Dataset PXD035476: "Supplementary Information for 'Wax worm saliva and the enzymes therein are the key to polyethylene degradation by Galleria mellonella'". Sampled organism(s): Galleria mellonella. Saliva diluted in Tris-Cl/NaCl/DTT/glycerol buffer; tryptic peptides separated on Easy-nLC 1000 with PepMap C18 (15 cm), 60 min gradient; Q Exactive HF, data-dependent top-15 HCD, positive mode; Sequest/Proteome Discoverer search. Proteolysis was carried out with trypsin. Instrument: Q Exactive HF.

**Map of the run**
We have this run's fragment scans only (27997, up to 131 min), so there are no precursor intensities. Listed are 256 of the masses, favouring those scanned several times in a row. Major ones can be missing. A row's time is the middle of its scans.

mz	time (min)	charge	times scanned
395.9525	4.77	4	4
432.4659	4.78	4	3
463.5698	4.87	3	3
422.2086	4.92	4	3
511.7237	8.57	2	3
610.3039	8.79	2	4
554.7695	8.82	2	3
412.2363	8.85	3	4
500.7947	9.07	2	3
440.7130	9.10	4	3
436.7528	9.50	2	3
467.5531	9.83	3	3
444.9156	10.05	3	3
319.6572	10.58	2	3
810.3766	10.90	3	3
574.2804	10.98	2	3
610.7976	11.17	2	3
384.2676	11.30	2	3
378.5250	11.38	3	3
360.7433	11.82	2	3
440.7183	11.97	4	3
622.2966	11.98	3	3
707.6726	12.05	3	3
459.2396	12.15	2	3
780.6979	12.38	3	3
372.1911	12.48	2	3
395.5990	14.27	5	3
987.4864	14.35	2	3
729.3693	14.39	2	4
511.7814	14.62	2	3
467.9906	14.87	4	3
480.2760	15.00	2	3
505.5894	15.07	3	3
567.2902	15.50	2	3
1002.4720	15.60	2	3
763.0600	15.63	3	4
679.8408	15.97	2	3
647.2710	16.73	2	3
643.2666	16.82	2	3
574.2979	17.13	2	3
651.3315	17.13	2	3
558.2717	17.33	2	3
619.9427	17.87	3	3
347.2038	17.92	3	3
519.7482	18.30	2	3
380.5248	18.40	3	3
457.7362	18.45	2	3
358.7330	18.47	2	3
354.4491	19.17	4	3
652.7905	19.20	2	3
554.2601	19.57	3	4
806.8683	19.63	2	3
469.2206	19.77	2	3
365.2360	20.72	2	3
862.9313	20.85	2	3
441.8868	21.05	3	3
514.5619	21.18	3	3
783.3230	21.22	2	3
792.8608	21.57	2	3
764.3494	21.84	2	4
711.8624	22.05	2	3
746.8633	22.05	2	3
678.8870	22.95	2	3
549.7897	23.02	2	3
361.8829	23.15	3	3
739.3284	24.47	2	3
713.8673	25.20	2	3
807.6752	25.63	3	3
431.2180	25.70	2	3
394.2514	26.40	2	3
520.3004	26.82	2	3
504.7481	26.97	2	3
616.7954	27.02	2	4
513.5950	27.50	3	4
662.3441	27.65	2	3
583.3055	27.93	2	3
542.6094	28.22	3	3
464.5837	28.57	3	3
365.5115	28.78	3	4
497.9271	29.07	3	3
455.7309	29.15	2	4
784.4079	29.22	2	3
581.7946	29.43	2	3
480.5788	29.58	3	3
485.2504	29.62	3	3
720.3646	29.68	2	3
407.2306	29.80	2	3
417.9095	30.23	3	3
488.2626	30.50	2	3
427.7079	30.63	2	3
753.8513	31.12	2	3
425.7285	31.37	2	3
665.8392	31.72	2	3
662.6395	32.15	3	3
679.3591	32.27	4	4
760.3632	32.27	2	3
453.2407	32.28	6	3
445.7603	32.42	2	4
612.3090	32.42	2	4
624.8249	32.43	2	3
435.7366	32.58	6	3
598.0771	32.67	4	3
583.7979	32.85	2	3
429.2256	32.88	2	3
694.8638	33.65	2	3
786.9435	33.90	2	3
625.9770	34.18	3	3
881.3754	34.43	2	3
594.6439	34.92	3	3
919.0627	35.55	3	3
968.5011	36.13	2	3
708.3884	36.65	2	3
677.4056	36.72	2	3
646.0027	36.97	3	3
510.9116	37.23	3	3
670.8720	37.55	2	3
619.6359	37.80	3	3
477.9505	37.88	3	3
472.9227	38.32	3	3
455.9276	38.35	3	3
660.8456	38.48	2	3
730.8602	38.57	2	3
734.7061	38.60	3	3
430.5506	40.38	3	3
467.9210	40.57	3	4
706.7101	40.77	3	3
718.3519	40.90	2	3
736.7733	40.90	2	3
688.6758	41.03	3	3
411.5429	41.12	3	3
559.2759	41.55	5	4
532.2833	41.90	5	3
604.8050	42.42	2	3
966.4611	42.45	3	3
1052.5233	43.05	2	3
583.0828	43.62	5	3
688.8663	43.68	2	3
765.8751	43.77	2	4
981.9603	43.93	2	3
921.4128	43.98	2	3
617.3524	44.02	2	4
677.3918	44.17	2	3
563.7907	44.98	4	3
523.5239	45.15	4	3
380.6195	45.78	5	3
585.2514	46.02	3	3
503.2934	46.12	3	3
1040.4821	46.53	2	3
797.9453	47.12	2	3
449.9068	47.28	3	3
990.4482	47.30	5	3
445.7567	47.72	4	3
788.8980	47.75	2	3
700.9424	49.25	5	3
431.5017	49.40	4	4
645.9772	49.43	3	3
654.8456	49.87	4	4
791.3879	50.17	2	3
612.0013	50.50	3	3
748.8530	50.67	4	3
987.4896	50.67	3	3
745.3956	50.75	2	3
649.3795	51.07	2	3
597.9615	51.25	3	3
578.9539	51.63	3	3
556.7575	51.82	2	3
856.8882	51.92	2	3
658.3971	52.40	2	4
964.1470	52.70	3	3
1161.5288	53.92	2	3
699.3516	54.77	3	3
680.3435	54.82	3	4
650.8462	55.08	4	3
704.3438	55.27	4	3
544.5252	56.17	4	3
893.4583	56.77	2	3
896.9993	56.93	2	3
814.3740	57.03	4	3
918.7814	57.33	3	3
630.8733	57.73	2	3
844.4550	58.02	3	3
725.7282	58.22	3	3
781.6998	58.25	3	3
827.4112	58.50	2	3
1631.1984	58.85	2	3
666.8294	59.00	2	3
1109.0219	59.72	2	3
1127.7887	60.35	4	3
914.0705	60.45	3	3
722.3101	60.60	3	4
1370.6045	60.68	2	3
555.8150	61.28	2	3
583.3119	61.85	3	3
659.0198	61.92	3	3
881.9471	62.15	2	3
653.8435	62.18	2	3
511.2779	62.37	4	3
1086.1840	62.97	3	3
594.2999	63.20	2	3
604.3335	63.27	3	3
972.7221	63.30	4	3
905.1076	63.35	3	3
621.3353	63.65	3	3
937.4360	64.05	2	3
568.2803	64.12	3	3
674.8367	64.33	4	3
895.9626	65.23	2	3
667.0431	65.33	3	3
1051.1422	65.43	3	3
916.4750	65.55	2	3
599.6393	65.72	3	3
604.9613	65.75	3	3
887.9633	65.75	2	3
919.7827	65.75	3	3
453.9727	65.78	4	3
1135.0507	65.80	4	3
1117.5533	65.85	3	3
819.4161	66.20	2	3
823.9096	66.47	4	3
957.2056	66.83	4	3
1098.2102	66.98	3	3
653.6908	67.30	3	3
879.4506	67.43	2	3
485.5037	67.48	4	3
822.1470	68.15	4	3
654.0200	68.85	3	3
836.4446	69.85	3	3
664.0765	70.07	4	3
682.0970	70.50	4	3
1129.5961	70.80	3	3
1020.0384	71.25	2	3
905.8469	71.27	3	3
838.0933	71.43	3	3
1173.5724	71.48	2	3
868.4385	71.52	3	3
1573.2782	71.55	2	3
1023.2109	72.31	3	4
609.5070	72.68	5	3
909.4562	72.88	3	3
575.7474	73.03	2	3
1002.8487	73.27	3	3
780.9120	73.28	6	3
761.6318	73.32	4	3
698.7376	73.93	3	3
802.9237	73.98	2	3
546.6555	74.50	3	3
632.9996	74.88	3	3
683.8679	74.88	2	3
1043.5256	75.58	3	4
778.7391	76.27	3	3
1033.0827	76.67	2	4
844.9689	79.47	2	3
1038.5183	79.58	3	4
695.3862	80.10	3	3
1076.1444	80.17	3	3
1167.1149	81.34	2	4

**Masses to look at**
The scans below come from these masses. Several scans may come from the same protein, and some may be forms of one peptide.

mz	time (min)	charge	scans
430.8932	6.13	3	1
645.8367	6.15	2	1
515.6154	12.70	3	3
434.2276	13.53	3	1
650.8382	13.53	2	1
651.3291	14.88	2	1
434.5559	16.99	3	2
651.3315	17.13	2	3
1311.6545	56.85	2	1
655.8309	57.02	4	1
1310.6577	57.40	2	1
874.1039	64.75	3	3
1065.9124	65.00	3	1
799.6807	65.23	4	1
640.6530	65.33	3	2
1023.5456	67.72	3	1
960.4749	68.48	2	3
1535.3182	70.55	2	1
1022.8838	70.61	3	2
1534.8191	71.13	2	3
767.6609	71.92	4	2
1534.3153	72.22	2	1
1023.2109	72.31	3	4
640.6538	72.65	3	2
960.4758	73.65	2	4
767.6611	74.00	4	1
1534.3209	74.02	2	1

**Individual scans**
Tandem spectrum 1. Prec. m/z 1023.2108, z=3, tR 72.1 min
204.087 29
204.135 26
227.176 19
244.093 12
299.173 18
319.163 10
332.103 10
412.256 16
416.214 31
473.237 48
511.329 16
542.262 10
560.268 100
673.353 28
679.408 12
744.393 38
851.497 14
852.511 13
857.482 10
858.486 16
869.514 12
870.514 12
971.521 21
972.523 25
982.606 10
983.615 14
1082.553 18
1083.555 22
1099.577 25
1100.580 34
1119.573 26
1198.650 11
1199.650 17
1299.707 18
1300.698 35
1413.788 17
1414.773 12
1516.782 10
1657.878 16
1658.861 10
What it could be:
1) LLGQVSVTAIGNC(cam)VNELTVQNLAISGPN(deam)GK (99%)
Source protein: Apolipophorin isoform X1 (LOC113521068, A0A6J1X726)
Peaks accounted for:
204.135: y2
319.163: y3
416.214: y4
473.237: y5
560.268: y6
673.353: y7
744.393: y8
857.482: y9
971.521: y10
1099.577: y11
1198.650: y12
1299.707: y13
227.176: b2
412.256: b4
511.329: b5
869.514: b9
982.606: b10
542.262: y6-H2O
1082.553: y11-NH3
679.408: b7-H2O
851.497: b9-H2O
244.093: int(NE)
299.173: int(LGQ)
332.103: int(GNC(cam))
870.514: b9 M+1
972.523: y10 M+1
1083.555: y11-NH3 M+1

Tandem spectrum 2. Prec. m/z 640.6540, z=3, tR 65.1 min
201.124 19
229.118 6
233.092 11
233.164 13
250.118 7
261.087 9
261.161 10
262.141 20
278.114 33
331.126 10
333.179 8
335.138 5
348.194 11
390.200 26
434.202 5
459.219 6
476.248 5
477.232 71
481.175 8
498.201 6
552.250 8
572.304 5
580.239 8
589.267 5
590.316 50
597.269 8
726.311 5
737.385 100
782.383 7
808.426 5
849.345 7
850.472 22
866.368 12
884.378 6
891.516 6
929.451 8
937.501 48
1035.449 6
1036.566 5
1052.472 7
What it could be:
1) YNYGVEGTVSIFLSGADK (99%)
Source protein: Apolipophorin isoform X1 (LOC113521068, A0A6J1X726)
Peaks accounted for:
262.141: y2
333.179: y3
390.200: y4
477.232: y5
590.316: y6
737.385: y7
850.472: y8
937.501: y9
1036.566: y10
278.114: b2
498.201: b4
597.269: b5
726.311: b6
884.378: b8
459.219: y5-H2O
572.304: y6-H2O
261.087: b2-NH3
481.175: b4-NH3
580.239: b5-NH3
866.368: b8-H2O
1052.472: b10-H2O
250.118: a2
201.124: int(TV)
229.118: int(VE)
233.164: int(IF-CO)
261.161: int(IF)
331.126: int(SGAD)
335.138: int(NYG)
348.194: int(SIF)
434.202: int(NYGV)

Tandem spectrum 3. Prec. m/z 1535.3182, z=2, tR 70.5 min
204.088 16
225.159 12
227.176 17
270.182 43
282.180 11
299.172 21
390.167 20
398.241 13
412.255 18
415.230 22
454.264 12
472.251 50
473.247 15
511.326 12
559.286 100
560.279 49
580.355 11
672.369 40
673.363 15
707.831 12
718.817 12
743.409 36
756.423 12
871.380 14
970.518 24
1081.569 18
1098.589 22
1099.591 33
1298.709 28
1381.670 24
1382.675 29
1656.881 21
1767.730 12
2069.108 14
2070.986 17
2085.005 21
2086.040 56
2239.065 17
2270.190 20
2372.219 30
What it could be:
1) LLGQVSVTAIGNC(cam)VN(deam)ELTVQNLAISGPNGK picked at isotope +2 (55%)
2) LLGQVSVTAIGN(deam)C(cam)VNELTVQNLAISGPNGK picked at isotope +2 (30%)
Source protein: Apolipophorin isoform X1 (LOC113521068, A0A6J1X726)
Fragments explained for the leading candidate:
415.230: y4
472.251: y5
559.286: y6
672.369: y7
743.409: y8
1098.589: y11
1298.709: y13
2086.040: y20
227.176: b2
412.255: b4
511.326: b5
1081.569: y11-NH3
299.172: int(LGQ)
398.241: int(LGQV)
1099.591: y11 M+1

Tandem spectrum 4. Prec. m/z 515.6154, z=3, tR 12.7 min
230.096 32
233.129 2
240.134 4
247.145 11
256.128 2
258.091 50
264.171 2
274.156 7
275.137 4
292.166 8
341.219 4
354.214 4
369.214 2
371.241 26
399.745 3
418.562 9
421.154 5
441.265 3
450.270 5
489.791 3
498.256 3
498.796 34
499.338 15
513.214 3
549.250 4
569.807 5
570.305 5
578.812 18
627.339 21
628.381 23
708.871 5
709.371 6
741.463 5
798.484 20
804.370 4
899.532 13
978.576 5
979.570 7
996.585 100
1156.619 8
What it could be:
1) KYPC(cam)PTGIEKPVR (99%)
Source protein: Apolipophorin isoform X1 (LOC113521068, A0A6J1X726)
Peaks accounted for:
371.241: y3
499.338: y4
628.381: y5
741.463: y6
798.484: y7
399.745: y7^2
899.532: y8
450.270: y8^2
996.585: y9
498.796: y9^2
1156.619: y10
578.812: y10^2
627.339: y11^2
418.562: y11^3
708.871: y12^2
292.166: b2
549.250: b4
804.370: b7
354.214: y3-NH3
441.265: y8-H2O^2
978.576: y9-H2O
489.791: y9-H2O^2
569.807: y10-H2O^2
274.156: b2-H2O
275.137: b2-NH3
264.171: a2
230.096: int(PC(cam)-CO)
256.128: int(PTG)
258.091: int(PC(cam))
369.214: int(PTGI)
421.154: int(YPC(cam))
498.256: int(PTGIE)
513.214: int(PC(cam)PTG)
570.305: y10-H2O^2 M+1
709.371: y12^2 M+1

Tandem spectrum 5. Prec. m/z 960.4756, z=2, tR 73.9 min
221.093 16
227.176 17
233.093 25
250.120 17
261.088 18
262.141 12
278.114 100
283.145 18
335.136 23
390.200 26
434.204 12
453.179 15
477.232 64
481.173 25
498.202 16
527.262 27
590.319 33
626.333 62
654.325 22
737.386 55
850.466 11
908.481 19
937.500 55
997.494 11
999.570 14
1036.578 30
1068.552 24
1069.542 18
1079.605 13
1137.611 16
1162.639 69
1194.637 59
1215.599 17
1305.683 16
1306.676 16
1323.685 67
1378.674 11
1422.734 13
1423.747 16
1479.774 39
The same neutral mass as scan 2, in a different charge state, but 9 min later. Shared peaks include scan 2's y2, y4, y5, y6, y7, y8, y9 and y10.
What it could be:
1) YNYGVEGTVSIFLSGADK (99%)
Source protein: Apolipophorin isoform X1 (LOC113521068, A0A6J1X726)
Peaks accounted for:
262.141: y2
390.200: y4
477.232: y5
590.319: y6
737.386: y7
850.466: y8
937.500: y9
1036.578: y10
1137.611: y11
1194.637: y12
1323.685: y13
1422.734: y14
1479.774: y15
278.114: b2
498.202: b4
1305.683: y13-H2O
1306.676: y13-NH3
261.088: b2-NH3
481.173: b4-NH3
250.120: a2
221.093: int(YG)
335.136: int(NYG)
434.204: int(NYGV)
1423.747: y14 M+1

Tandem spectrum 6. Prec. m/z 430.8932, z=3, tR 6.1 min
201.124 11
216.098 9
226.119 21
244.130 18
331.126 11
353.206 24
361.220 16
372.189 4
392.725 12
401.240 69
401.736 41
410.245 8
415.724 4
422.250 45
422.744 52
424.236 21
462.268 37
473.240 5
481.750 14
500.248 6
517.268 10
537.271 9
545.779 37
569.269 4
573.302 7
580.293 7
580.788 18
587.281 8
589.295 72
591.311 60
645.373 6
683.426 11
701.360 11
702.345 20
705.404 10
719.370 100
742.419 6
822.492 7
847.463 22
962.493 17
What it could be:
1) LSGADKQETSVR (99%)
Source protein: Apolipophorin isoform X1 (LOC113521068, A0A6J1X726)
Peaks accounted for:
361.220: y3
462.268: y4
591.311: y5
719.370: y6
847.463: y7
424.236: y7^2
962.493: y8
481.750: y8^2
517.268: y9^2
545.779: y10^2
589.295: y11^2
201.124: b2
573.302: y5-H2O
701.360: y6-H2O
702.345: y6-NH3
415.724: y7-NH3^2
473.240: y8-NH3^2
537.271: y10-NH3^2
580.293: y11-H2O^2
580.788: y11-NH3^2
216.098: int(SGA)
244.130: int(DK)
331.126: int(SGAD)
372.189: int(DKQ)

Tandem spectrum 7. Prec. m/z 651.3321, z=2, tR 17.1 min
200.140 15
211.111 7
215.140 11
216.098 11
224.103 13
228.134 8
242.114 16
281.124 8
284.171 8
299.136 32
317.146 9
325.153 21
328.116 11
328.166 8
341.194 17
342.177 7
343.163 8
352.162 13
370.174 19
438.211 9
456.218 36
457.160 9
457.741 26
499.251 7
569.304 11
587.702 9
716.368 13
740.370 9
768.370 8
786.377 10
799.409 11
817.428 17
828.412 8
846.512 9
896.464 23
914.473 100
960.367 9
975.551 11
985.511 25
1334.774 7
What it could be:
1) GSATAPTFLN(deam)GHK (98%)
Source protein: Apolipophorin isoform X1 (LOC113521068, A0A6J1X726)
Peaks accounted for:
284.171: y2
341.194: y3
456.218: y4
569.304: y5
716.368: y6
817.428: y7
914.473: y8
457.741: y8^2
985.511: y9
216.098: b3
317.146: b4
438.211: y4-H2O
799.409: y7-H2O
896.464: y8-H2O
299.136: b4-H2O
370.174: b5-H2O

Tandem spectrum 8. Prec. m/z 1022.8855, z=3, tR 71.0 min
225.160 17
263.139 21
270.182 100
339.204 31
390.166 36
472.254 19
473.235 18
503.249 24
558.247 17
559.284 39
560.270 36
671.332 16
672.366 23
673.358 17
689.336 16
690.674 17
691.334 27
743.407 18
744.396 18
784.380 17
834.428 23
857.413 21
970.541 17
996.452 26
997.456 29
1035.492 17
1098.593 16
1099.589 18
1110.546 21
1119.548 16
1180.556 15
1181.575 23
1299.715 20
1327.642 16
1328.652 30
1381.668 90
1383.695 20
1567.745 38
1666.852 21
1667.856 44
Against scan 1, the neutral mass is about 0.98 Da lighter. Shifted by that mass: that scan's y5 to 472.254, y6 to 559.284, y7 to 672.366, y8 to 743.407, y10 to 970.541.
What it could be:
1) LLGQVSVTAIGNC(cam)VNELTVQNLAISGPNGK (60%)
Source protein: Apolipophorin isoform X1 (LOC113521068, A0A6J1X726), if the peptide is right
Peaks accounted for:
472.254: y5
559.284: y6
672.366: y7
743.407: y8
970.541: y10
1098.593: y11
1383.695: y27-NH3^2
1099.589: y11 M+1

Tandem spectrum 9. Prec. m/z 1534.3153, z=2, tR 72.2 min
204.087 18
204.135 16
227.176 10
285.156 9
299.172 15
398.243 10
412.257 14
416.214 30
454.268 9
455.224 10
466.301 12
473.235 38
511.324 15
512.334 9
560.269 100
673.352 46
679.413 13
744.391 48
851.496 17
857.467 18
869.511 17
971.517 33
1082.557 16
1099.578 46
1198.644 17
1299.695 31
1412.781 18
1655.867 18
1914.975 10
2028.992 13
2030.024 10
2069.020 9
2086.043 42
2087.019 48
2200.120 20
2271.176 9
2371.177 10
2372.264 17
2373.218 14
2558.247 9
Same neutral mass as scan 1, in a different charge state and at about the same time. The peaks in common include that scan's y6, y7, y8, y9, y10, y11, y12 and y13.
What it could be:
1) LLGQVSVTAIGNC(cam)VNELTVQNLAISGPN(deam)GK (98%)
Source protein: Apolipophorin isoform X1 (LOC113521068, A0A6J1X726)
Peaks accounted for:
204.135: y2
416.214: y4
473.235: y5
560.269: y6
673.352: y7
744.391: y8
857.467: y9
971.517: y10
1099.578: y11
1198.644: y12
1299.695: y13
1914.975: y18
2028.992: y19
2086.043: y20
2371.177: y23
227.176: b2
412.257: b4
511.324: b5
869.511: b9
1082.557: y11-NH3
2069.020: y20-NH3
679.413: b7-H2O
851.496: b9-H2O
285.156: int(GQV)
299.172: int(LGQ)
398.243: int(LGQV)

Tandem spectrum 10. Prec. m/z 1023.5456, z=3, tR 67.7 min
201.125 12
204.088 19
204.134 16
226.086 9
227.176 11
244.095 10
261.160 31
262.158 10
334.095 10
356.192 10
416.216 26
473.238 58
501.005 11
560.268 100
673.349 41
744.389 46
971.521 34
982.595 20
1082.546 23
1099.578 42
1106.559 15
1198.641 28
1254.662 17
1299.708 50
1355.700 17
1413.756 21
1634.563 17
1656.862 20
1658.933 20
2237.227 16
What it could be:
1) LLGQVSVTAIGNC(cam)VNELTVQNLAISGPN(deam)GK picked at isotope +1 (70%)
2) LLGQVSVTAIGNC(cam)VN(deam)ELTVQNLAISGPN(deam)GK (15%)
Source protein: Apolipophorin isoform X1 (LOC113521068, A0A6J1X726)
Fragments explained for the leading candidate:
204.134: y2
416.216: y4
473.238: y5
560.268: y6
673.349: y7
744.389: y8
971.521: y10
1099.578: y11
1198.641: y12
1299.708: y13
227.176: b2
982.595: b10
1082.546: y11-NH3
201.125: int(VT)
244.095: int(NE)
356.192: int(QNL)

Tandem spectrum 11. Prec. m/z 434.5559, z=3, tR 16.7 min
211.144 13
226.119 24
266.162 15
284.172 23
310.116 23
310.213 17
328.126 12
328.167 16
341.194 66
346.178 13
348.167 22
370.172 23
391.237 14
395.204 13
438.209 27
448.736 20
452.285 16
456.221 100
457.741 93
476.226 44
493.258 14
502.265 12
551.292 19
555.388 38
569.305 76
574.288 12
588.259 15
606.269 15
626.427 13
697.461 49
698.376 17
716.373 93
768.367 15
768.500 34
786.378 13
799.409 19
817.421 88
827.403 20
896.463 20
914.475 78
Same neutral mass as scan 7, in a different charge state and at about the same time. Recurring here: scan 7's y2, y3, y4, y5, y6, y7, y8 and y8^2.
What it could be:
1) GSATAPTFLN(deam)GHK (99%)
Source protein: Apolipophorin isoform X1 (LOC113521068, A0A6J1X726)
Peaks accounted for:
284.172: y2
341.194: y3
456.221: y4
569.305: y5
716.373: y6
817.421: y7
914.475: y8
457.741: y8^2
493.258: y9^2
266.162: y2-H2O
438.209: y4-H2O
799.409: y7-H2O
896.463: y8-H2O
448.736: y8-H2O^2
370.172: b5-H2O
310.116: int(N(deam)GH)
328.167: int(PTF-H2O)
346.178: int(PTF)
574.288: int(PTFLN(deam))

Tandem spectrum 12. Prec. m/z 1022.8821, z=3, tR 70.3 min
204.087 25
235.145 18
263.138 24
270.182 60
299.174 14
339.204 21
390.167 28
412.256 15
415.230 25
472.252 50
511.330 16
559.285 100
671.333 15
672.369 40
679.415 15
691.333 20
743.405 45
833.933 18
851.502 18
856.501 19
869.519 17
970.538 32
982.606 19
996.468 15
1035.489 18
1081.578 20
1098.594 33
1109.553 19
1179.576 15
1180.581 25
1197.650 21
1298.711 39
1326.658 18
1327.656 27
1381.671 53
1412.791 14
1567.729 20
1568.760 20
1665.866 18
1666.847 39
Against scan 1, the neutral mass is about 0.99 Da lighter. The peaks in common include scan 1's b4, b5, b9 and b10. Moved by the same mass: that scan's y4 to 415.230, y5 to 472.252, y6 to 559.285, y7 to 672.369, y8 to 743.405.
What it could be:
1) LLGQVSVTAIGNC(cam)VNELTVQNLAISGPNGK (90%)
Source protein: Apolipophorin isoform X1 (LOC113521068, A0A6J1X726)
Peaks accounted for:
415.230: y4
472.252: y5
559.285: y6
672.369: y7
743.405: y8
856.501: y9
970.538: y10
1098.594: y11
1197.650: y12
1298.711: y13
412.256: b4
511.330: b5
869.519: b9
982.606: b10
1081.578: y11-NH3
679.415: b7-H2O
851.502: b9-H2O
299.174: int(LGQ)

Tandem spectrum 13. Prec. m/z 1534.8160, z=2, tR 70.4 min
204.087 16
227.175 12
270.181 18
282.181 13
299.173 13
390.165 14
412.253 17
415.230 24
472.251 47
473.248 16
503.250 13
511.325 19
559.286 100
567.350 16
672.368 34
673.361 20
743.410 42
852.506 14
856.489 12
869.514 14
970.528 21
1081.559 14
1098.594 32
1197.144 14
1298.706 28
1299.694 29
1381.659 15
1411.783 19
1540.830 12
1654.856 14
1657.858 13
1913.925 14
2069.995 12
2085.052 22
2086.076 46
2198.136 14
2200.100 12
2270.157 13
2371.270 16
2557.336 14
What it could be:
1) LLGQVSVTAIGN(deam)C(cam)VNELTVQNLAISGPNGK picked at isotope +1 (45%)
2) LLGQVSVTAIGNC(cam)VNELTVQNLAISGPNGK picked at isotope +2 (40%)
3) LLGQVSVTAIGNC(cam)VN(deam)ELTVQNLAISGPNGK picked at isotope +1 (5%)
Source protein: Apolipophorin isoform X1 (LOC113521068, A0A6J1X726)
Fragments explained for the leading candidate:
415.230: y4
472.251: y5
559.286: y6
672.368: y7
743.410: y8
856.489: y9
970.528: y10
1098.594: y11
1298.706: y13
1411.783: y14
1540.830: y15
1654.856: y16
2270.157: y22
2557.336: y25
227.175: b2
412.253: b4
511.325: b5
869.514: b9
1081.559: y11-NH3
299.173: int(LGQ)

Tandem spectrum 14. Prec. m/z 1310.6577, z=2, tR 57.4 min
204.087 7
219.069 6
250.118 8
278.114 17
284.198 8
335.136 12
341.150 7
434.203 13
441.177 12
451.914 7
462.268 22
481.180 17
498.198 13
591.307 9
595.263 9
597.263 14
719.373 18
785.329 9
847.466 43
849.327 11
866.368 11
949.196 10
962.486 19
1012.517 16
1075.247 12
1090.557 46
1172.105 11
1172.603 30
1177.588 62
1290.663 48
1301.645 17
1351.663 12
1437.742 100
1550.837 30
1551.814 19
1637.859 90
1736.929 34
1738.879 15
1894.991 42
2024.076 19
Compared with scan 2, this peptide measures about 700.36 Da heavier. Shared peaks include that scan's b2, b4 and b5. Moved by the same mass: that scan's y2 to 962.486 (y8 here), y4 to 1090.557 (y10 here), y5 to 1177.588 (y11 here), y6 to 1290.663 (y12 here), y7 to 1437.742 (y13 here).
What it could be:
1) YNYGVEGTVSIFLSGADKQETSVR (99%)
Source protein: Apolipophorin isoform X1 (LOC113521068, A0A6J1X726)
Peaks accounted for:
462.268: y4
591.307: y5
719.373: y6
847.466: y7
962.486: y8
1090.557: y10
1177.588: y11
1290.663: y12
1437.742: y13
1550.837: y14
1637.859: y15
1736.929: y16
1894.991: y18
1012.517: y19^2
1172.105: y22^2
278.114: b2
441.177: b3
498.198: b4
597.263: b5
481.180: b4-NH3
866.368: b8-H2O
250.118: a2
1301.645: precursor-H2O^2
335.136: int(NYG)
434.203: int(NYGV)

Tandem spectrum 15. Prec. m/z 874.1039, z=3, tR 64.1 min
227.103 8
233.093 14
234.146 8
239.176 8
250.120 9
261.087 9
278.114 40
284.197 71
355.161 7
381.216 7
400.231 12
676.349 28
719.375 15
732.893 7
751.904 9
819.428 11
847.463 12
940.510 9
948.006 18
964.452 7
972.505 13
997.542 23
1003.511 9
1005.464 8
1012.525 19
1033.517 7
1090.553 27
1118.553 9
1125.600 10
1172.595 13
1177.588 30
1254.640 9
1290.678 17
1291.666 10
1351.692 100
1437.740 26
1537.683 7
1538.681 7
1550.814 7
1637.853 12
The same neutral mass as scan 14, in a different charge state, but 7 min later. The peaks in common include scan 14's y7, y10, y11, y12, y13, y14, y15 and y19^2.
What it could be:
1) YNYGVEGTVSIFLSGADKQETSVR (99%)
Source protein: Apolipophorin isoform X1 (LOC113521068, A0A6J1X726)
Peaks accounted for:
719.375: y6
847.463: y7
1033.517: y9
1090.553: y10
1177.588: y11
1290.678: y12
1437.740: y13
1550.814: y14
1637.853: y15
819.428: y15^2
948.006: y18^2
1012.525: y19^2
278.114: b2
1003.511: y19-H2O^2
261.087: b2-NH3
250.120: a2
Probable co-eluting peptide: GLIIPEQGPYYGILSK (2+, m/z 874.49): y2 234.146, b3 284.197, y9 997.542, y10 1125.600, y11 1254.640, y12 1351.692

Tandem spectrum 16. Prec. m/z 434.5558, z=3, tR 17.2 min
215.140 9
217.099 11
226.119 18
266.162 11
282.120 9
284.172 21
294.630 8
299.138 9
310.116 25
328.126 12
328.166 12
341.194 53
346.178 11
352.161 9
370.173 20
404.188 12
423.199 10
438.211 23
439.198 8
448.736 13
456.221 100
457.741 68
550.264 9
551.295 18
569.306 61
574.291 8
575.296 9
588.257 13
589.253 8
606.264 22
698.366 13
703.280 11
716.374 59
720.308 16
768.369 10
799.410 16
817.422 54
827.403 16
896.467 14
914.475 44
The same precursor as scan 11. The peaks in common include that scan's y2, y3, y4, y5, y6, y7, y8 and y8^2.
What it could be:
1) GSATAPTFLN(deam)GHK (99%)
Source protein: Apolipophorin isoform X1 (LOC113521068, A0A6J1X726)
Peaks accounted for:
284.172: y2
341.194: y3
456.221: y4
569.306: y5
716.374: y6
817.422: y7
914.475: y8
457.741: y8^2
266.162: y2-H2O
438.211: y4-H2O
439.198: y4-NH3
799.410: y7-H2O
896.467: y8-H2O
448.736: y8-H2O^2
299.138: b4-H2O
370.173: b5-H2O
310.116: int(N(deam)GH)
328.166: int(PTF-H2O)
346.178: int(PTF)
423.199: int(LN(deam)GH)
574.291: int(PTFLN(deam))

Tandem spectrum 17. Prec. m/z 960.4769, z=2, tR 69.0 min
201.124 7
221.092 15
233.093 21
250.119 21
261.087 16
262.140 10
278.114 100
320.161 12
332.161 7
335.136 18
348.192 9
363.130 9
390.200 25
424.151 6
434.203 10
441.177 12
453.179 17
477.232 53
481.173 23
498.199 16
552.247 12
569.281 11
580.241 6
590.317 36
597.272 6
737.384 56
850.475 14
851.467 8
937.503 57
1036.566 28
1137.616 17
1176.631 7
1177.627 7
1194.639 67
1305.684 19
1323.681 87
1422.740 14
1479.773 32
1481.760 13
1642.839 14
Same neutral mass as scan 2, at another charge, but 4 min later. Recurring here: that scan's y2, y4, y5, y6, y7, y8, y9 and y10.
What it could be:
1) YNYGVEGTVSIFLSGADK (99%)
Source protein: Apolipophorin isoform X1 (LOC113521068, A0A6J1X726)
Peaks accounted for:
262.140: y2
390.200: y4
477.232: y5
590.317: y6
737.384: y7
850.475: y8
937.503: y9
1036.566: y10
1137.616: y11
1194.639: y12
1323.681: y13
1422.740: y14
1479.773: y15
1642.839: y16
278.114: b2
441.177: b3
498.199: b4
597.272: b5
1176.631: y12-H2O
1305.684: y13-H2O
261.087: b2-NH3
424.151: b3-NH3
481.173: b4-NH3
580.241: b5-NH3
250.119: a2
201.124: int(TV)
221.092: int(YG)
320.161: int(YGV)
335.136: int(NYG)
348.192: int(SIF)
434.203: int(NYGV)
1177.627: y12-H2O M+1

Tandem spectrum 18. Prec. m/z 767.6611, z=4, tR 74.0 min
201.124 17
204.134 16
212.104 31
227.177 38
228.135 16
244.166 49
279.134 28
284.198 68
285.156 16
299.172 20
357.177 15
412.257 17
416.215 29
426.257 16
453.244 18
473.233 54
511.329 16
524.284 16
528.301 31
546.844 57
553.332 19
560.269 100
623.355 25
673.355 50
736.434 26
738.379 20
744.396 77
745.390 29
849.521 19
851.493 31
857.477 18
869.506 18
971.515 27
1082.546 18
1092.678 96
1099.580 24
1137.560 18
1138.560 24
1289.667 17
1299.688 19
Same neutral mass as scan 9, in a different charge state, but 2 min later. The peaks in common include scan 9's y5, y6, y7, y8, y9, y10, y11 and y13.
What it could be:
1) LLGQVSVTAIGNC(cam)VNELTVQNLAISGPN(deam)GK (95%)
Source protein: Apolipophorin isoform X1 (LOC113521068, A0A6J1X726)
Peaks accounted for:
204.134: y2
416.215: y4
473.233: y5
560.269: y6
673.355: y7
744.396: y8
857.477: y9
971.515: y10
1099.580: y11
1299.688: y13
227.177: b2
284.198: b3
412.257: b4
511.329: b5
869.506: b9
1082.546: y11-NH3
851.493: b9-H2O
201.124: int(VT)
228.135: int(QV)
285.156: int(GQV)
299.172: int(LGQ)
357.177: int(NEL)

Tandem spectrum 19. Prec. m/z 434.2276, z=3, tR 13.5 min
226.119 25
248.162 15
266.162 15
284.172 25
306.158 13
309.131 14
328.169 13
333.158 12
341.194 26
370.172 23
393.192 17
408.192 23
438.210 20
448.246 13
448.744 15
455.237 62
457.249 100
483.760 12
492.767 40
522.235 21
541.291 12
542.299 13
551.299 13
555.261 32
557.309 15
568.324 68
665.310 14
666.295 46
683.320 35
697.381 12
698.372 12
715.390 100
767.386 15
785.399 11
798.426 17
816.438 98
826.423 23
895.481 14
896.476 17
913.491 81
Against scan 16, this peptide measures about 0.98 Da lighter. The peaks in common include that scan's y2 and y3. Moved by the same mass: scan 16's y4 to 455.237, y5 to 568.324, y6 to 715.390, y7 to 816.438, y8 to 913.491.
What it could be:
1) GSATAPTFLNGHK (99%)
Source protein: Apolipophorin isoform X1 (LOC113521068, A0A6J1X726)
Peaks accounted for:
284.172: y2
341.194: y3
455.237: y4
568.324: y5
715.390: y6
816.438: y7
913.491: y8
457.249: y8^2
492.767: y9^2
266.162: y2-H2O
438.210: y4-NH3
551.299: y5-NH3
798.426: y7-H2O
895.481: y8-H2O
448.246: y8-H2O^2
483.760: y9-H2O^2
370.172: b5-H2O
309.131: int(NGH)

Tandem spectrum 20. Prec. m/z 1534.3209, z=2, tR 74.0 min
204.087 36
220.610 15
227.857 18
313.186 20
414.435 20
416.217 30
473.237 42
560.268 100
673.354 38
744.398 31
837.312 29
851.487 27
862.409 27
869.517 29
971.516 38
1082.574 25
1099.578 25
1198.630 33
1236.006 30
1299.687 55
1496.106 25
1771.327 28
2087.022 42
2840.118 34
Same precursor as scan 9, but 2 min later. Recurring here: that scan's y5, y6, y7, y8, y10, y11, y12 and y13.
What it could be:
1) LLGQVSVTAIGNC(cam)VNELTVQNLAISGPN(deam)GK (75%)
Source protein: Apolipophorin isoform X1 (LOC113521068, A0A6J1X726), if the peptide is right
Peaks accounted for:
416.217: y4
473.237: y5
560.268: y6
673.354: y7
744.398: y8
971.516: y10
1099.578: y11
1198.630: y12
1299.687: y13
869.517: b9
851.487: b9-H2O

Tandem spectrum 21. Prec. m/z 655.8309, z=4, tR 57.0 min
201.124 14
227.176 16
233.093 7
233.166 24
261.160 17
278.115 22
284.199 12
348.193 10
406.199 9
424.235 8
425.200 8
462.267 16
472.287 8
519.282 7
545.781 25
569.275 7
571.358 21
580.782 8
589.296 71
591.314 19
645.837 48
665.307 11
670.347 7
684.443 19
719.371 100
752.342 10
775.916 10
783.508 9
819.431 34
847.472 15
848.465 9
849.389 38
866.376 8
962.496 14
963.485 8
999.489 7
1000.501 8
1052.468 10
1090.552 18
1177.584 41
The same neutral mass as scan 15, at another charge, but 7 min earlier. The peaks in common include scan 15's b2, y6, y7, y10, y11 and y15^2.
What it could be:
1) YNYGVEGTVSIFLSGADKQETSVR (90%)
Source protein: Apolipophorin isoform X1 (LOC113521068, A0A6J1X726)
Peaks accounted for:
462.267: y4
591.314: y5
719.371: y6
847.472: y7
424.235: y7^2
962.496: y8
1090.552: y10
545.781: y10^2
1177.584: y11
589.296: y11^2
645.837: y12^2
775.916: y14^2
819.431: y15^2
278.115: b2
580.782: y11-NH3^2
866.376: b8-H2O
1052.468: b10-H2O
201.124: int(TV)
233.166: int(IF-CO)
261.160: int(IF)
348.193: int(SIF)

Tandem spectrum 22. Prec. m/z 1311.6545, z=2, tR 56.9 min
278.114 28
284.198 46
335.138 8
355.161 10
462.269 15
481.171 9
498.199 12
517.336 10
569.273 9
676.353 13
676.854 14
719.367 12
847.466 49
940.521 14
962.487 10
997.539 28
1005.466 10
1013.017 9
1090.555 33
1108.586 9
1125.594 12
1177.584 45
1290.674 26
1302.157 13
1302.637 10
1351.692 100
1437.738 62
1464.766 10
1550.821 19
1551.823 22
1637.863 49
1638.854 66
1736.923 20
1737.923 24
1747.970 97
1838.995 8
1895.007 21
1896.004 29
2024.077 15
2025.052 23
What it could be:
1) YNYGVEGTVSIFLSGADKQETSVR picked at isotope +2 (99%)
Source protein: Apolipophorin isoform X1 (LOC113521068, A0A6J1X726)
Peaks accounted for:
462.269: y4
719.367: y6
847.466: y7
962.487: y8
1090.555: y10
1177.584: y11
1290.674: y12
1437.738: y13
1550.821: y14
1637.863: y15
1736.923: y16
1895.007: y18
278.114: b2
498.199: b4
481.171: b4-NH3
335.138: int(NYG)
1551.823: y14 M+1
1638.854: y15 M+1
1737.923: y16 M+1
1896.004: y18 M+1

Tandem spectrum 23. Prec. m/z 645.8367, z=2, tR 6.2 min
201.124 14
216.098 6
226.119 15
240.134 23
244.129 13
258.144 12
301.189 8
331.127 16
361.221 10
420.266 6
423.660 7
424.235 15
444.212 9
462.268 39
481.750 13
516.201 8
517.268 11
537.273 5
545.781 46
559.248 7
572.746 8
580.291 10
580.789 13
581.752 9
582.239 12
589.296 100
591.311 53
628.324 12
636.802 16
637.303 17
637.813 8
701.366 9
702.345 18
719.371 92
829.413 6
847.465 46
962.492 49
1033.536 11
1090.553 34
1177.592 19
Same neutral mass as scan 6, in a different charge state and at about the same time. Shared peaks include scan 6's y6, y7, y7^2, y8, y8^2, y9^2, y10^2 and y11^2.
What it could be:
1) LSGADKQETSVR (99%)
Source protein: Apolipophorin isoform X1 (LOC113521068, A0A6J1X726)
Peaks accounted for:
361.221: y3
462.268: y4
591.311: y5
719.371: y6
847.465: y7
424.235: y7^2
962.492: y8
481.750: y8^2
1033.536: y9
517.268: y9^2
1090.553: y10
545.781: y10^2
1177.592: y11
589.296: y11^2
201.124: b2
258.144: b3
444.212: b5
829.413: b8
701.366: y6-H2O
702.345: y6-NH3
537.273: y10-NH3^2
580.291: y11-H2O^2
580.789: y11-NH3^2
240.134: b3-H2O
216.098: int(SGA)
244.129: int(DK)
331.127: int(SGAD)

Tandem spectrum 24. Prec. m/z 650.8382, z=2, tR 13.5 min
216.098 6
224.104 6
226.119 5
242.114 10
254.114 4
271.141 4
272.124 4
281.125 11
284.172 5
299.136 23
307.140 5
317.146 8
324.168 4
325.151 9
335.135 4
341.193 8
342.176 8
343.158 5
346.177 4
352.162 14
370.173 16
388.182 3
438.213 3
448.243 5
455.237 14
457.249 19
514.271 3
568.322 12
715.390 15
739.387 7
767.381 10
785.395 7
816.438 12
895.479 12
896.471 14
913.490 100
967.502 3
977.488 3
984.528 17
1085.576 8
Same neutral mass as scan 19, at another charge and at about the same time. The peaks in common include that scan's y2, y3, y4, y5, y6, y7, y8 and y8^2.
What it could be:
1) GSATAPTFLNGHK (99%)
Source protein: Apolipophorin isoform X1 (LOC113521068, A0A6J1X726)
Peaks accounted for:
284.172: y2
341.193: y3
455.237: y4
568.322: y5
715.390: y6
816.438: y7
913.490: y8
457.249: y8^2
984.528: y9
1085.576: y10
216.098: b3
317.146: b4
388.182: b5
324.168: y3-NH3
438.213: y4-NH3
895.479: y8-H2O
896.471: y8-NH3
448.243: y8-H2O^2
967.502: y9-NH3
299.136: b4-H2O
370.173: b5-H2O
346.177: int(PTF)

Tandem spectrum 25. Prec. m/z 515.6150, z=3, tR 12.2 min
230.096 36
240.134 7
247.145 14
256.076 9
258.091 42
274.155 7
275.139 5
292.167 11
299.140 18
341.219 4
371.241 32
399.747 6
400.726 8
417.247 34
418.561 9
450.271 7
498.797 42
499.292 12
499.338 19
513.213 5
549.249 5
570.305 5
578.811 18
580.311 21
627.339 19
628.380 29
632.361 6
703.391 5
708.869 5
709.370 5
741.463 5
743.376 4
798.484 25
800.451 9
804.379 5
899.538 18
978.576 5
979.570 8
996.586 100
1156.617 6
Same precursor as scan 4. Shared peaks include that scan's y8^2, y9, y9^2, y10, y10^2, y11^2, y11^3 and y12^2.
What it could be:
1) KYPC(cam)PTGIEKPVR (99%)
Source protein: Apolipophorin isoform X1 (LOC113521068, A0A6J1X726)
Peaks accounted for:
371.241: y3
499.338: y4
628.380: y5
741.463: y6
798.484: y7
399.747: y7^2
899.538: y8
450.271: y8^2
996.586: y9
498.797: y9^2
1156.617: y10
578.811: y10^2
627.339: y11^2
418.561: y11^3
708.869: y12^2
292.167: b2
549.249: b4
804.379: b7
978.576: y9-H2O
570.305: y10-NH3^2
274.155: b2-H2O
275.139: b2-NH3
230.096: int(PC(cam)-CO)
258.091: int(PC(cam))
513.213: int(PC(cam)PTG)
709.370: y12^2 M+1

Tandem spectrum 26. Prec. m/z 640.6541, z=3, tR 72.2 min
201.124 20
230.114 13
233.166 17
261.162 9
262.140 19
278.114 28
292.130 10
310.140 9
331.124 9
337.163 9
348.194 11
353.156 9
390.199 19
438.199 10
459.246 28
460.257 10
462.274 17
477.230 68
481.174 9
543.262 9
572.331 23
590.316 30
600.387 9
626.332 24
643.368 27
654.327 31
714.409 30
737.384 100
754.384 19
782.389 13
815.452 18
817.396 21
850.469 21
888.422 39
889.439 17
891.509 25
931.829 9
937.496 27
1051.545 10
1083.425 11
Same precursor as scan 2, but 7 min later. Shared peaks include that scan's b2, y2, y4, y5, y6, y7, y8 and y9.
What it could be:
1) YNYGVEGTVSIFLSGADK (90%)
Source protein: Apolipophorin isoform X1 (LOC113521068, A0A6J1X726)
Peaks accounted for:
262.140: y2
390.199: y4
477.230: y5
590.316: y6
737.384: y7
850.469: y8
937.496: y9
278.114: b2
230.114: y5-H2O^2
481.174: b4-NH3
331.124: int(SGAD)
348.194: int(SIF)

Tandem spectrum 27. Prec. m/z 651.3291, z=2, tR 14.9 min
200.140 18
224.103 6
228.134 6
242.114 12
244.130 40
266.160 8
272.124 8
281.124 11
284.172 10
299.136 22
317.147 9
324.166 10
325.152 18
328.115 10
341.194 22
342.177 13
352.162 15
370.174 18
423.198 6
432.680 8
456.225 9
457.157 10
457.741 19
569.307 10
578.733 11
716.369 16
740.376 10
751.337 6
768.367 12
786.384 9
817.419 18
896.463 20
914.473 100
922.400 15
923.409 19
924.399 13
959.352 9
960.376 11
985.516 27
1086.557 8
Same neutral mass as scan 16, at another charge, but 2 min earlier. The peaks in common include scan 16's y2, y3, y4, y5, y6, y7, y8 and y8^2.
What it could be:
1) GSATAPTFLN(deam)GHK (98%)
Source protein: Apolipophorin isoform X1 (LOC113521068, A0A6J1X726)
Peaks accounted for:
284.172: y2
341.194: y3
456.225: y4
569.307: y5
716.369: y6
817.419: y7
914.473: y8
457.741: y8^2
985.516: y9
1086.557: y10
317.147: b4
266.160: y2-H2O
324.166: y3-NH3
896.463: y8-H2O
299.136: b4-H2O
370.174: b5-H2O
244.130: int(ATA)
423.198: int(LN(deam)GH)

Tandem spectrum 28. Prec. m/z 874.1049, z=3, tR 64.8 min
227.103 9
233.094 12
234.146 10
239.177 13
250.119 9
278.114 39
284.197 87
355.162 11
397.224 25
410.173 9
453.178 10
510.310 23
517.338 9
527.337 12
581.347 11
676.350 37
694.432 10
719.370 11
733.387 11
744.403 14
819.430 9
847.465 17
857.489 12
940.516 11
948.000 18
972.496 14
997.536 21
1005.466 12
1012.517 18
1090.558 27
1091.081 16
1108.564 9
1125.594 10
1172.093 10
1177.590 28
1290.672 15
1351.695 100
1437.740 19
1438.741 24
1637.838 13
Same neutral mass as scan 21, at another charge, but 8 min later. Shared peaks include scan 21's b2, y6, y7, y10, y11 and y15^2.
What it could be:
1) YNYGVEGTVSIFLSGADKQETSVR (90%)
Source protein: Apolipophorin isoform X1 (LOC113521068, A0A6J1X726)
Peaks accounted for:
719.370: y6
847.465: y7
1090.558: y10
1177.590: y11
1290.672: y12
1437.740: y13
1637.838: y15
819.430: y15^2
948.000: y18^2
1012.517: y19^2
1172.093: y22^2
278.114: b2
250.119: a2
1438.741: y13 M+1
Probable co-eluting peptide: GLIIPEQGPYYGILSK (2+, m/z 874.49): y2 234.146, b3 284.197, y5 517.338, y8 940.516, y9 997.536, y10 1125.594, y12 1351.695

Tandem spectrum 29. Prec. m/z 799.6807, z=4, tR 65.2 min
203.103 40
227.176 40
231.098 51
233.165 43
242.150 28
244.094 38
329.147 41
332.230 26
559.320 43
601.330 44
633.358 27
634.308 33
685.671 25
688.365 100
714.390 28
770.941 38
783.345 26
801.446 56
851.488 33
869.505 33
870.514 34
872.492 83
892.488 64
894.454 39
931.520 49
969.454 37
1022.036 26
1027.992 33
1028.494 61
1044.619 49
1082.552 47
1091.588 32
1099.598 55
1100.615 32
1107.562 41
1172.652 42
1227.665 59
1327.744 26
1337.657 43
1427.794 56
Compared with scan 9, this peptide measures about 128.08 Da heavier. Recurring here: that scan's b2 and b9. Moved by the same mass: scan 9's y7 to 801.446 (y8 here), y10 to 1099.598 (y11 here), y11 to 1227.665 (y12 here), y13 to 1427.794 (y14 here).
What it could be:
1) LLGQVSVTAIGNC(cam)VNELTVQNLAISGPN(deam)GKK (85%)
Source protein: Apolipophorin isoform X1 (LOC113521068, A0A6J1X726)
Peaks accounted for:
332.230: y3
601.330: y6
688.365: y7
801.446: y8
872.492: y9
1099.598: y11
1227.665: y12
1427.794: y14
714.390: y14^2
770.941: y15^2
892.488: y17^2
1022.036: y19^2
1107.562: y21^2
227.176: b2
869.505: b9
851.488: b9-H2O
242.150: int(AIG)
244.094: int(NE)
870.514: b9 M+1

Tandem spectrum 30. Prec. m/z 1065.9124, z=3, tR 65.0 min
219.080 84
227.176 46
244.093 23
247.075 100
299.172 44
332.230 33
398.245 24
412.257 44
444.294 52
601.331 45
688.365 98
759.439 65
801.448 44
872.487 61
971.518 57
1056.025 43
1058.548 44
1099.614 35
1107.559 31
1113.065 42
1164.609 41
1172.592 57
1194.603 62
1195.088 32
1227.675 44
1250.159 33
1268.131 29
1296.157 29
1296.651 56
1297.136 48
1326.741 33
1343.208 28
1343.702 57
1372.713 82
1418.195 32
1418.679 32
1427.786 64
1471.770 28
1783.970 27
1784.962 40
Same neutral mass as scan 29, at another charge and at about the same time. Shared peaks include that scan's y6, y7, y8, y9, y11, y12, y14 and y21^2.
What it could be:
1) LLGQVSVTAIGNC(cam)VNELTVQNLAISGPN(deam)GKK (95%)
Source protein: Apolipophorin isoform X1 (LOC113521068, A0A6J1X726)
Peaks accounted for:
332.230: y3
601.331: y6
688.365: y7
801.448: y8
872.487: y9
1099.614: y11
1227.675: y12
1326.741: y13
1427.786: y14
1783.970: y17
1107.559: y21^2
1250.159: y24^2
1343.208: y26^2
971.518: y28^3
227.176: b2
412.257: b4
299.172: int(LGQ)
1343.702: y26^2 M+1
1784.962: y17 M+1

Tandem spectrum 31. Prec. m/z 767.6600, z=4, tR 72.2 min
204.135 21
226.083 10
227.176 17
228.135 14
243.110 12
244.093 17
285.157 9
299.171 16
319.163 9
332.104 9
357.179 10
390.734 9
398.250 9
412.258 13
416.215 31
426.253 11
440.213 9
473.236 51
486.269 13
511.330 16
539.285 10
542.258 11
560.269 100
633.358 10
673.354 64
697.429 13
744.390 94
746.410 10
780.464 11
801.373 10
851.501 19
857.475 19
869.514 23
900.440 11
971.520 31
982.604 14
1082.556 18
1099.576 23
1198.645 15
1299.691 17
Same neutral mass as scan 1, in a different charge state and at about the same time. Recurring here: that scan's y6, y7, y8, y9, y10, y11, y12 and y13.
What it could be:
1) LLGQVSVTAIGNC(cam)VNELTVQNLAISGPN(deam)GK (99%)
Source protein: Apolipophorin isoform X1 (LOC113521068, A0A6J1X726)
Peaks accounted for:
204.135: y2
319.163: y3
416.215: y4
473.236: y5
560.269: y6
673.354: y7
744.390: y8
857.475: y9
971.520: y10
486.269: y10^2
1099.576: y11
1198.645: y12
1299.691: y13
227.176: b2
412.258: b4
511.330: b5
697.429: b7
869.514: b9
982.604: b10
542.258: y6-H2O
1082.556: y11-NH3
780.464: b8-H2O
851.501: b9-H2O
226.083: int(NE-H2O)
228.135: int(QV)
243.110: int(QN)
244.093: int(NE)
285.157: int(GQV)
299.171: int(LGQ)
332.104: int(GNC(cam))
357.179: int(NEL)

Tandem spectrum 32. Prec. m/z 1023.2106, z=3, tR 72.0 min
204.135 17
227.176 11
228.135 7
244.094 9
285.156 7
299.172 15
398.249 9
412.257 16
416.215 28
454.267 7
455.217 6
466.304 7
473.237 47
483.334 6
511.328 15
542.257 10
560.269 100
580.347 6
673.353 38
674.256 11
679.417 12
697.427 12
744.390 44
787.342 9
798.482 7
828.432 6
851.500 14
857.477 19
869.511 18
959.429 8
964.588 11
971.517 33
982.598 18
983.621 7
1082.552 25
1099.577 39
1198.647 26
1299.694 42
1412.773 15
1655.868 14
The same precursor as scan 1 and at about the same time. Shared peaks include that scan's y6, y7, y8, y9, y10, y11, y12 and y13.
What it could be:
1) LLGQVSVTAIGNC(cam)VNELTVQNLAISGPN(deam)GK (98%)
Source protein: Apolipophorin isoform X1 (LOC113521068, A0A6J1X726)
Peaks accounted for:
204.135: y2
416.215: y4
473.237: y5
560.269: y6
673.353: y7
744.390: y8
857.477: y9
971.517: y10
1099.577: y11
1198.647: y12
1299.694: y13
828.432: y16^2
227.176: b2
412.257: b4
511.328: b5
697.427: b7
798.482: b8
869.511: b9
982.598: b10
1412.773: b14
542.257: y6-H2O
1082.552: y11-NH3
580.347: b6-H2O
679.417: b7-H2O
851.500: b9-H2O
964.588: b10-H2O
483.334: a5
228.135: int(QV)
244.094: int(NE)
285.156: int(GQV)
299.172: int(LGQ)

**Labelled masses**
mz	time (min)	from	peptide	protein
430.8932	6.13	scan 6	LSGADKQETSVR	Apolipophorin isoform X1 (A0A6J1X726)
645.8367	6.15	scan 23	LSGADKQETSVR	Apolipophorin isoform X1 (A0A6J1X726)
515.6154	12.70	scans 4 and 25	KYPC(cam)PTGIEKPVR	Apolipophorin isoform X1 (A0A6J1X726)
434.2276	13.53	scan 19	GSATAPTFLNGHK	Apolipophorin isoform X1 (A0A6J1X726)
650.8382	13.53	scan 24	GSATAPTFLNGHK	Apolipophorin isoform X1 (A0A6J1X726)
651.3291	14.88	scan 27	GSATAPTFLN(deam)GHK	Apolipophorin isoform X1 (A0A6J1X726)
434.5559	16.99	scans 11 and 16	GSATAPTFLN(deam)GHK	Apolipophorin isoform X1 (A0A6J1X726)
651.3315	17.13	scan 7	GSATAPTFLN(deam)GHK	Apolipophorin isoform X1 (A0A6J1X726)
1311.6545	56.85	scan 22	YNYGVEGTVSIFLSGADKQETSVR picked at isotope +2	Apolipophorin isoform X1 (A0A6J1X726)
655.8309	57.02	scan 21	YNYGVEGTVSIFLSGADKQETSVR	Apolipophorin isoform X1 (A0A6J1X726)
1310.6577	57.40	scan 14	YNYGVEGTVSIFLSGADKQETSVR	Apolipophorin isoform X1 (A0A6J1X726)
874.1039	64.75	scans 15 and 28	YNYGVEGTVSIFLSGADKQETSVR	Apolipophorin isoform X1 (A0A6J1X726)
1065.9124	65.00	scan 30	LLGQVSVTAIGNC(cam)VNELTVQNLAISGPN(deam)GKK	Apolipophorin isoform X1 (A0A6J1X726)
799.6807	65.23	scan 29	LLGQVSVTAIGNC(cam)VNELTVQNLAISGPN(deam)GKK	Apolipophorin isoform X1 (A0A6J1X726)
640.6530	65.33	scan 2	YNYGVEGTVSIFLSGADK	Apolipophorin isoform X1 (A0A6J1X726)
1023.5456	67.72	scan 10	LLGQVSVTAIGNC(cam)VNELTVQNLAISGPN(deam)GK picked at isotope +1 (uncertain)	Apolipophorin isoform X1 (A0A6J1X726)
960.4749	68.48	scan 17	YNYGVEGTVSIFLSGADK	Apolipophorin isoform X1 (A0A6J1X726)
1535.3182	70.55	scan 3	LLGQVSVTAIGNC(cam)VN(deam)ELTVQNLAISGPNGK picked at isotope +2 (uncertain)	Apolipophorin isoform X1 (A0A6J1X726)
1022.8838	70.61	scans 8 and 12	LLGQVSVTAIGNC(cam)VNELTVQNLAISGPNGK	Apolipophorin isoform X1 (A0A6J1X726)
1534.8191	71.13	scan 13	LLGQVSVTAIGN(deam)C(cam)VNELTVQNLAISGPNGK picked at isotope +1 (uncertain)	Apolipophorin isoform X1 (A0A6J1X726)
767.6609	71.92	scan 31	LLGQVSVTAIGNC(cam)VNELTVQNLAISGPN(deam)GK	Apolipophorin isoform X1 (A0A6J1X726)
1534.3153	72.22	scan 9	LLGQVSVTAIGNC(cam)VNELTVQNLAISGPN(deam)GK	Apolipophorin isoform X1 (A0A6J1X726)
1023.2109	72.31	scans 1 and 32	LLGQVSVTAIGNC(cam)VNELTVQNLAISGPN(deam)GK	Apolipophorin isoform X1 (A0A6J1X726)
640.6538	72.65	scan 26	YNYGVEGTVSIFLSGADK	Apolipophorin isoform X1 (A0A6J1X726)
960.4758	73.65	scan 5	YNYGVEGTVSIFLSGADK	Apolipophorin isoform X1 (A0A6J1X726)
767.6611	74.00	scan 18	LLGQVSVTAIGNC(cam)VNELTVQNLAISGPN(deam)GK	Apolipophorin isoform X1 (A0A6J1X726)
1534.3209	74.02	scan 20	LLGQVSVTAIGNC(cam)VNELTVQNLAISGPN(deam)GK (uncertain)	Apolipophorin isoform X1 (A0A6J1X726), if the peptide is right

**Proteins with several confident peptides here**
- Scans 1, 2, 3, 4, 5, 6, 7, 9, 10, 11, 12, 13, 14, 15, 16, 17, 18, 19, 21, 22, 23, 24, 25, 26, 27, 28, 29, 30, 31 and 32: 7 peptides of Apolipophorin isoform X1 (LOC113521068, A0A6J1X726). These scans cover residues 35-114 of its 3305 residues. Scans 8 and 20 may belong here too.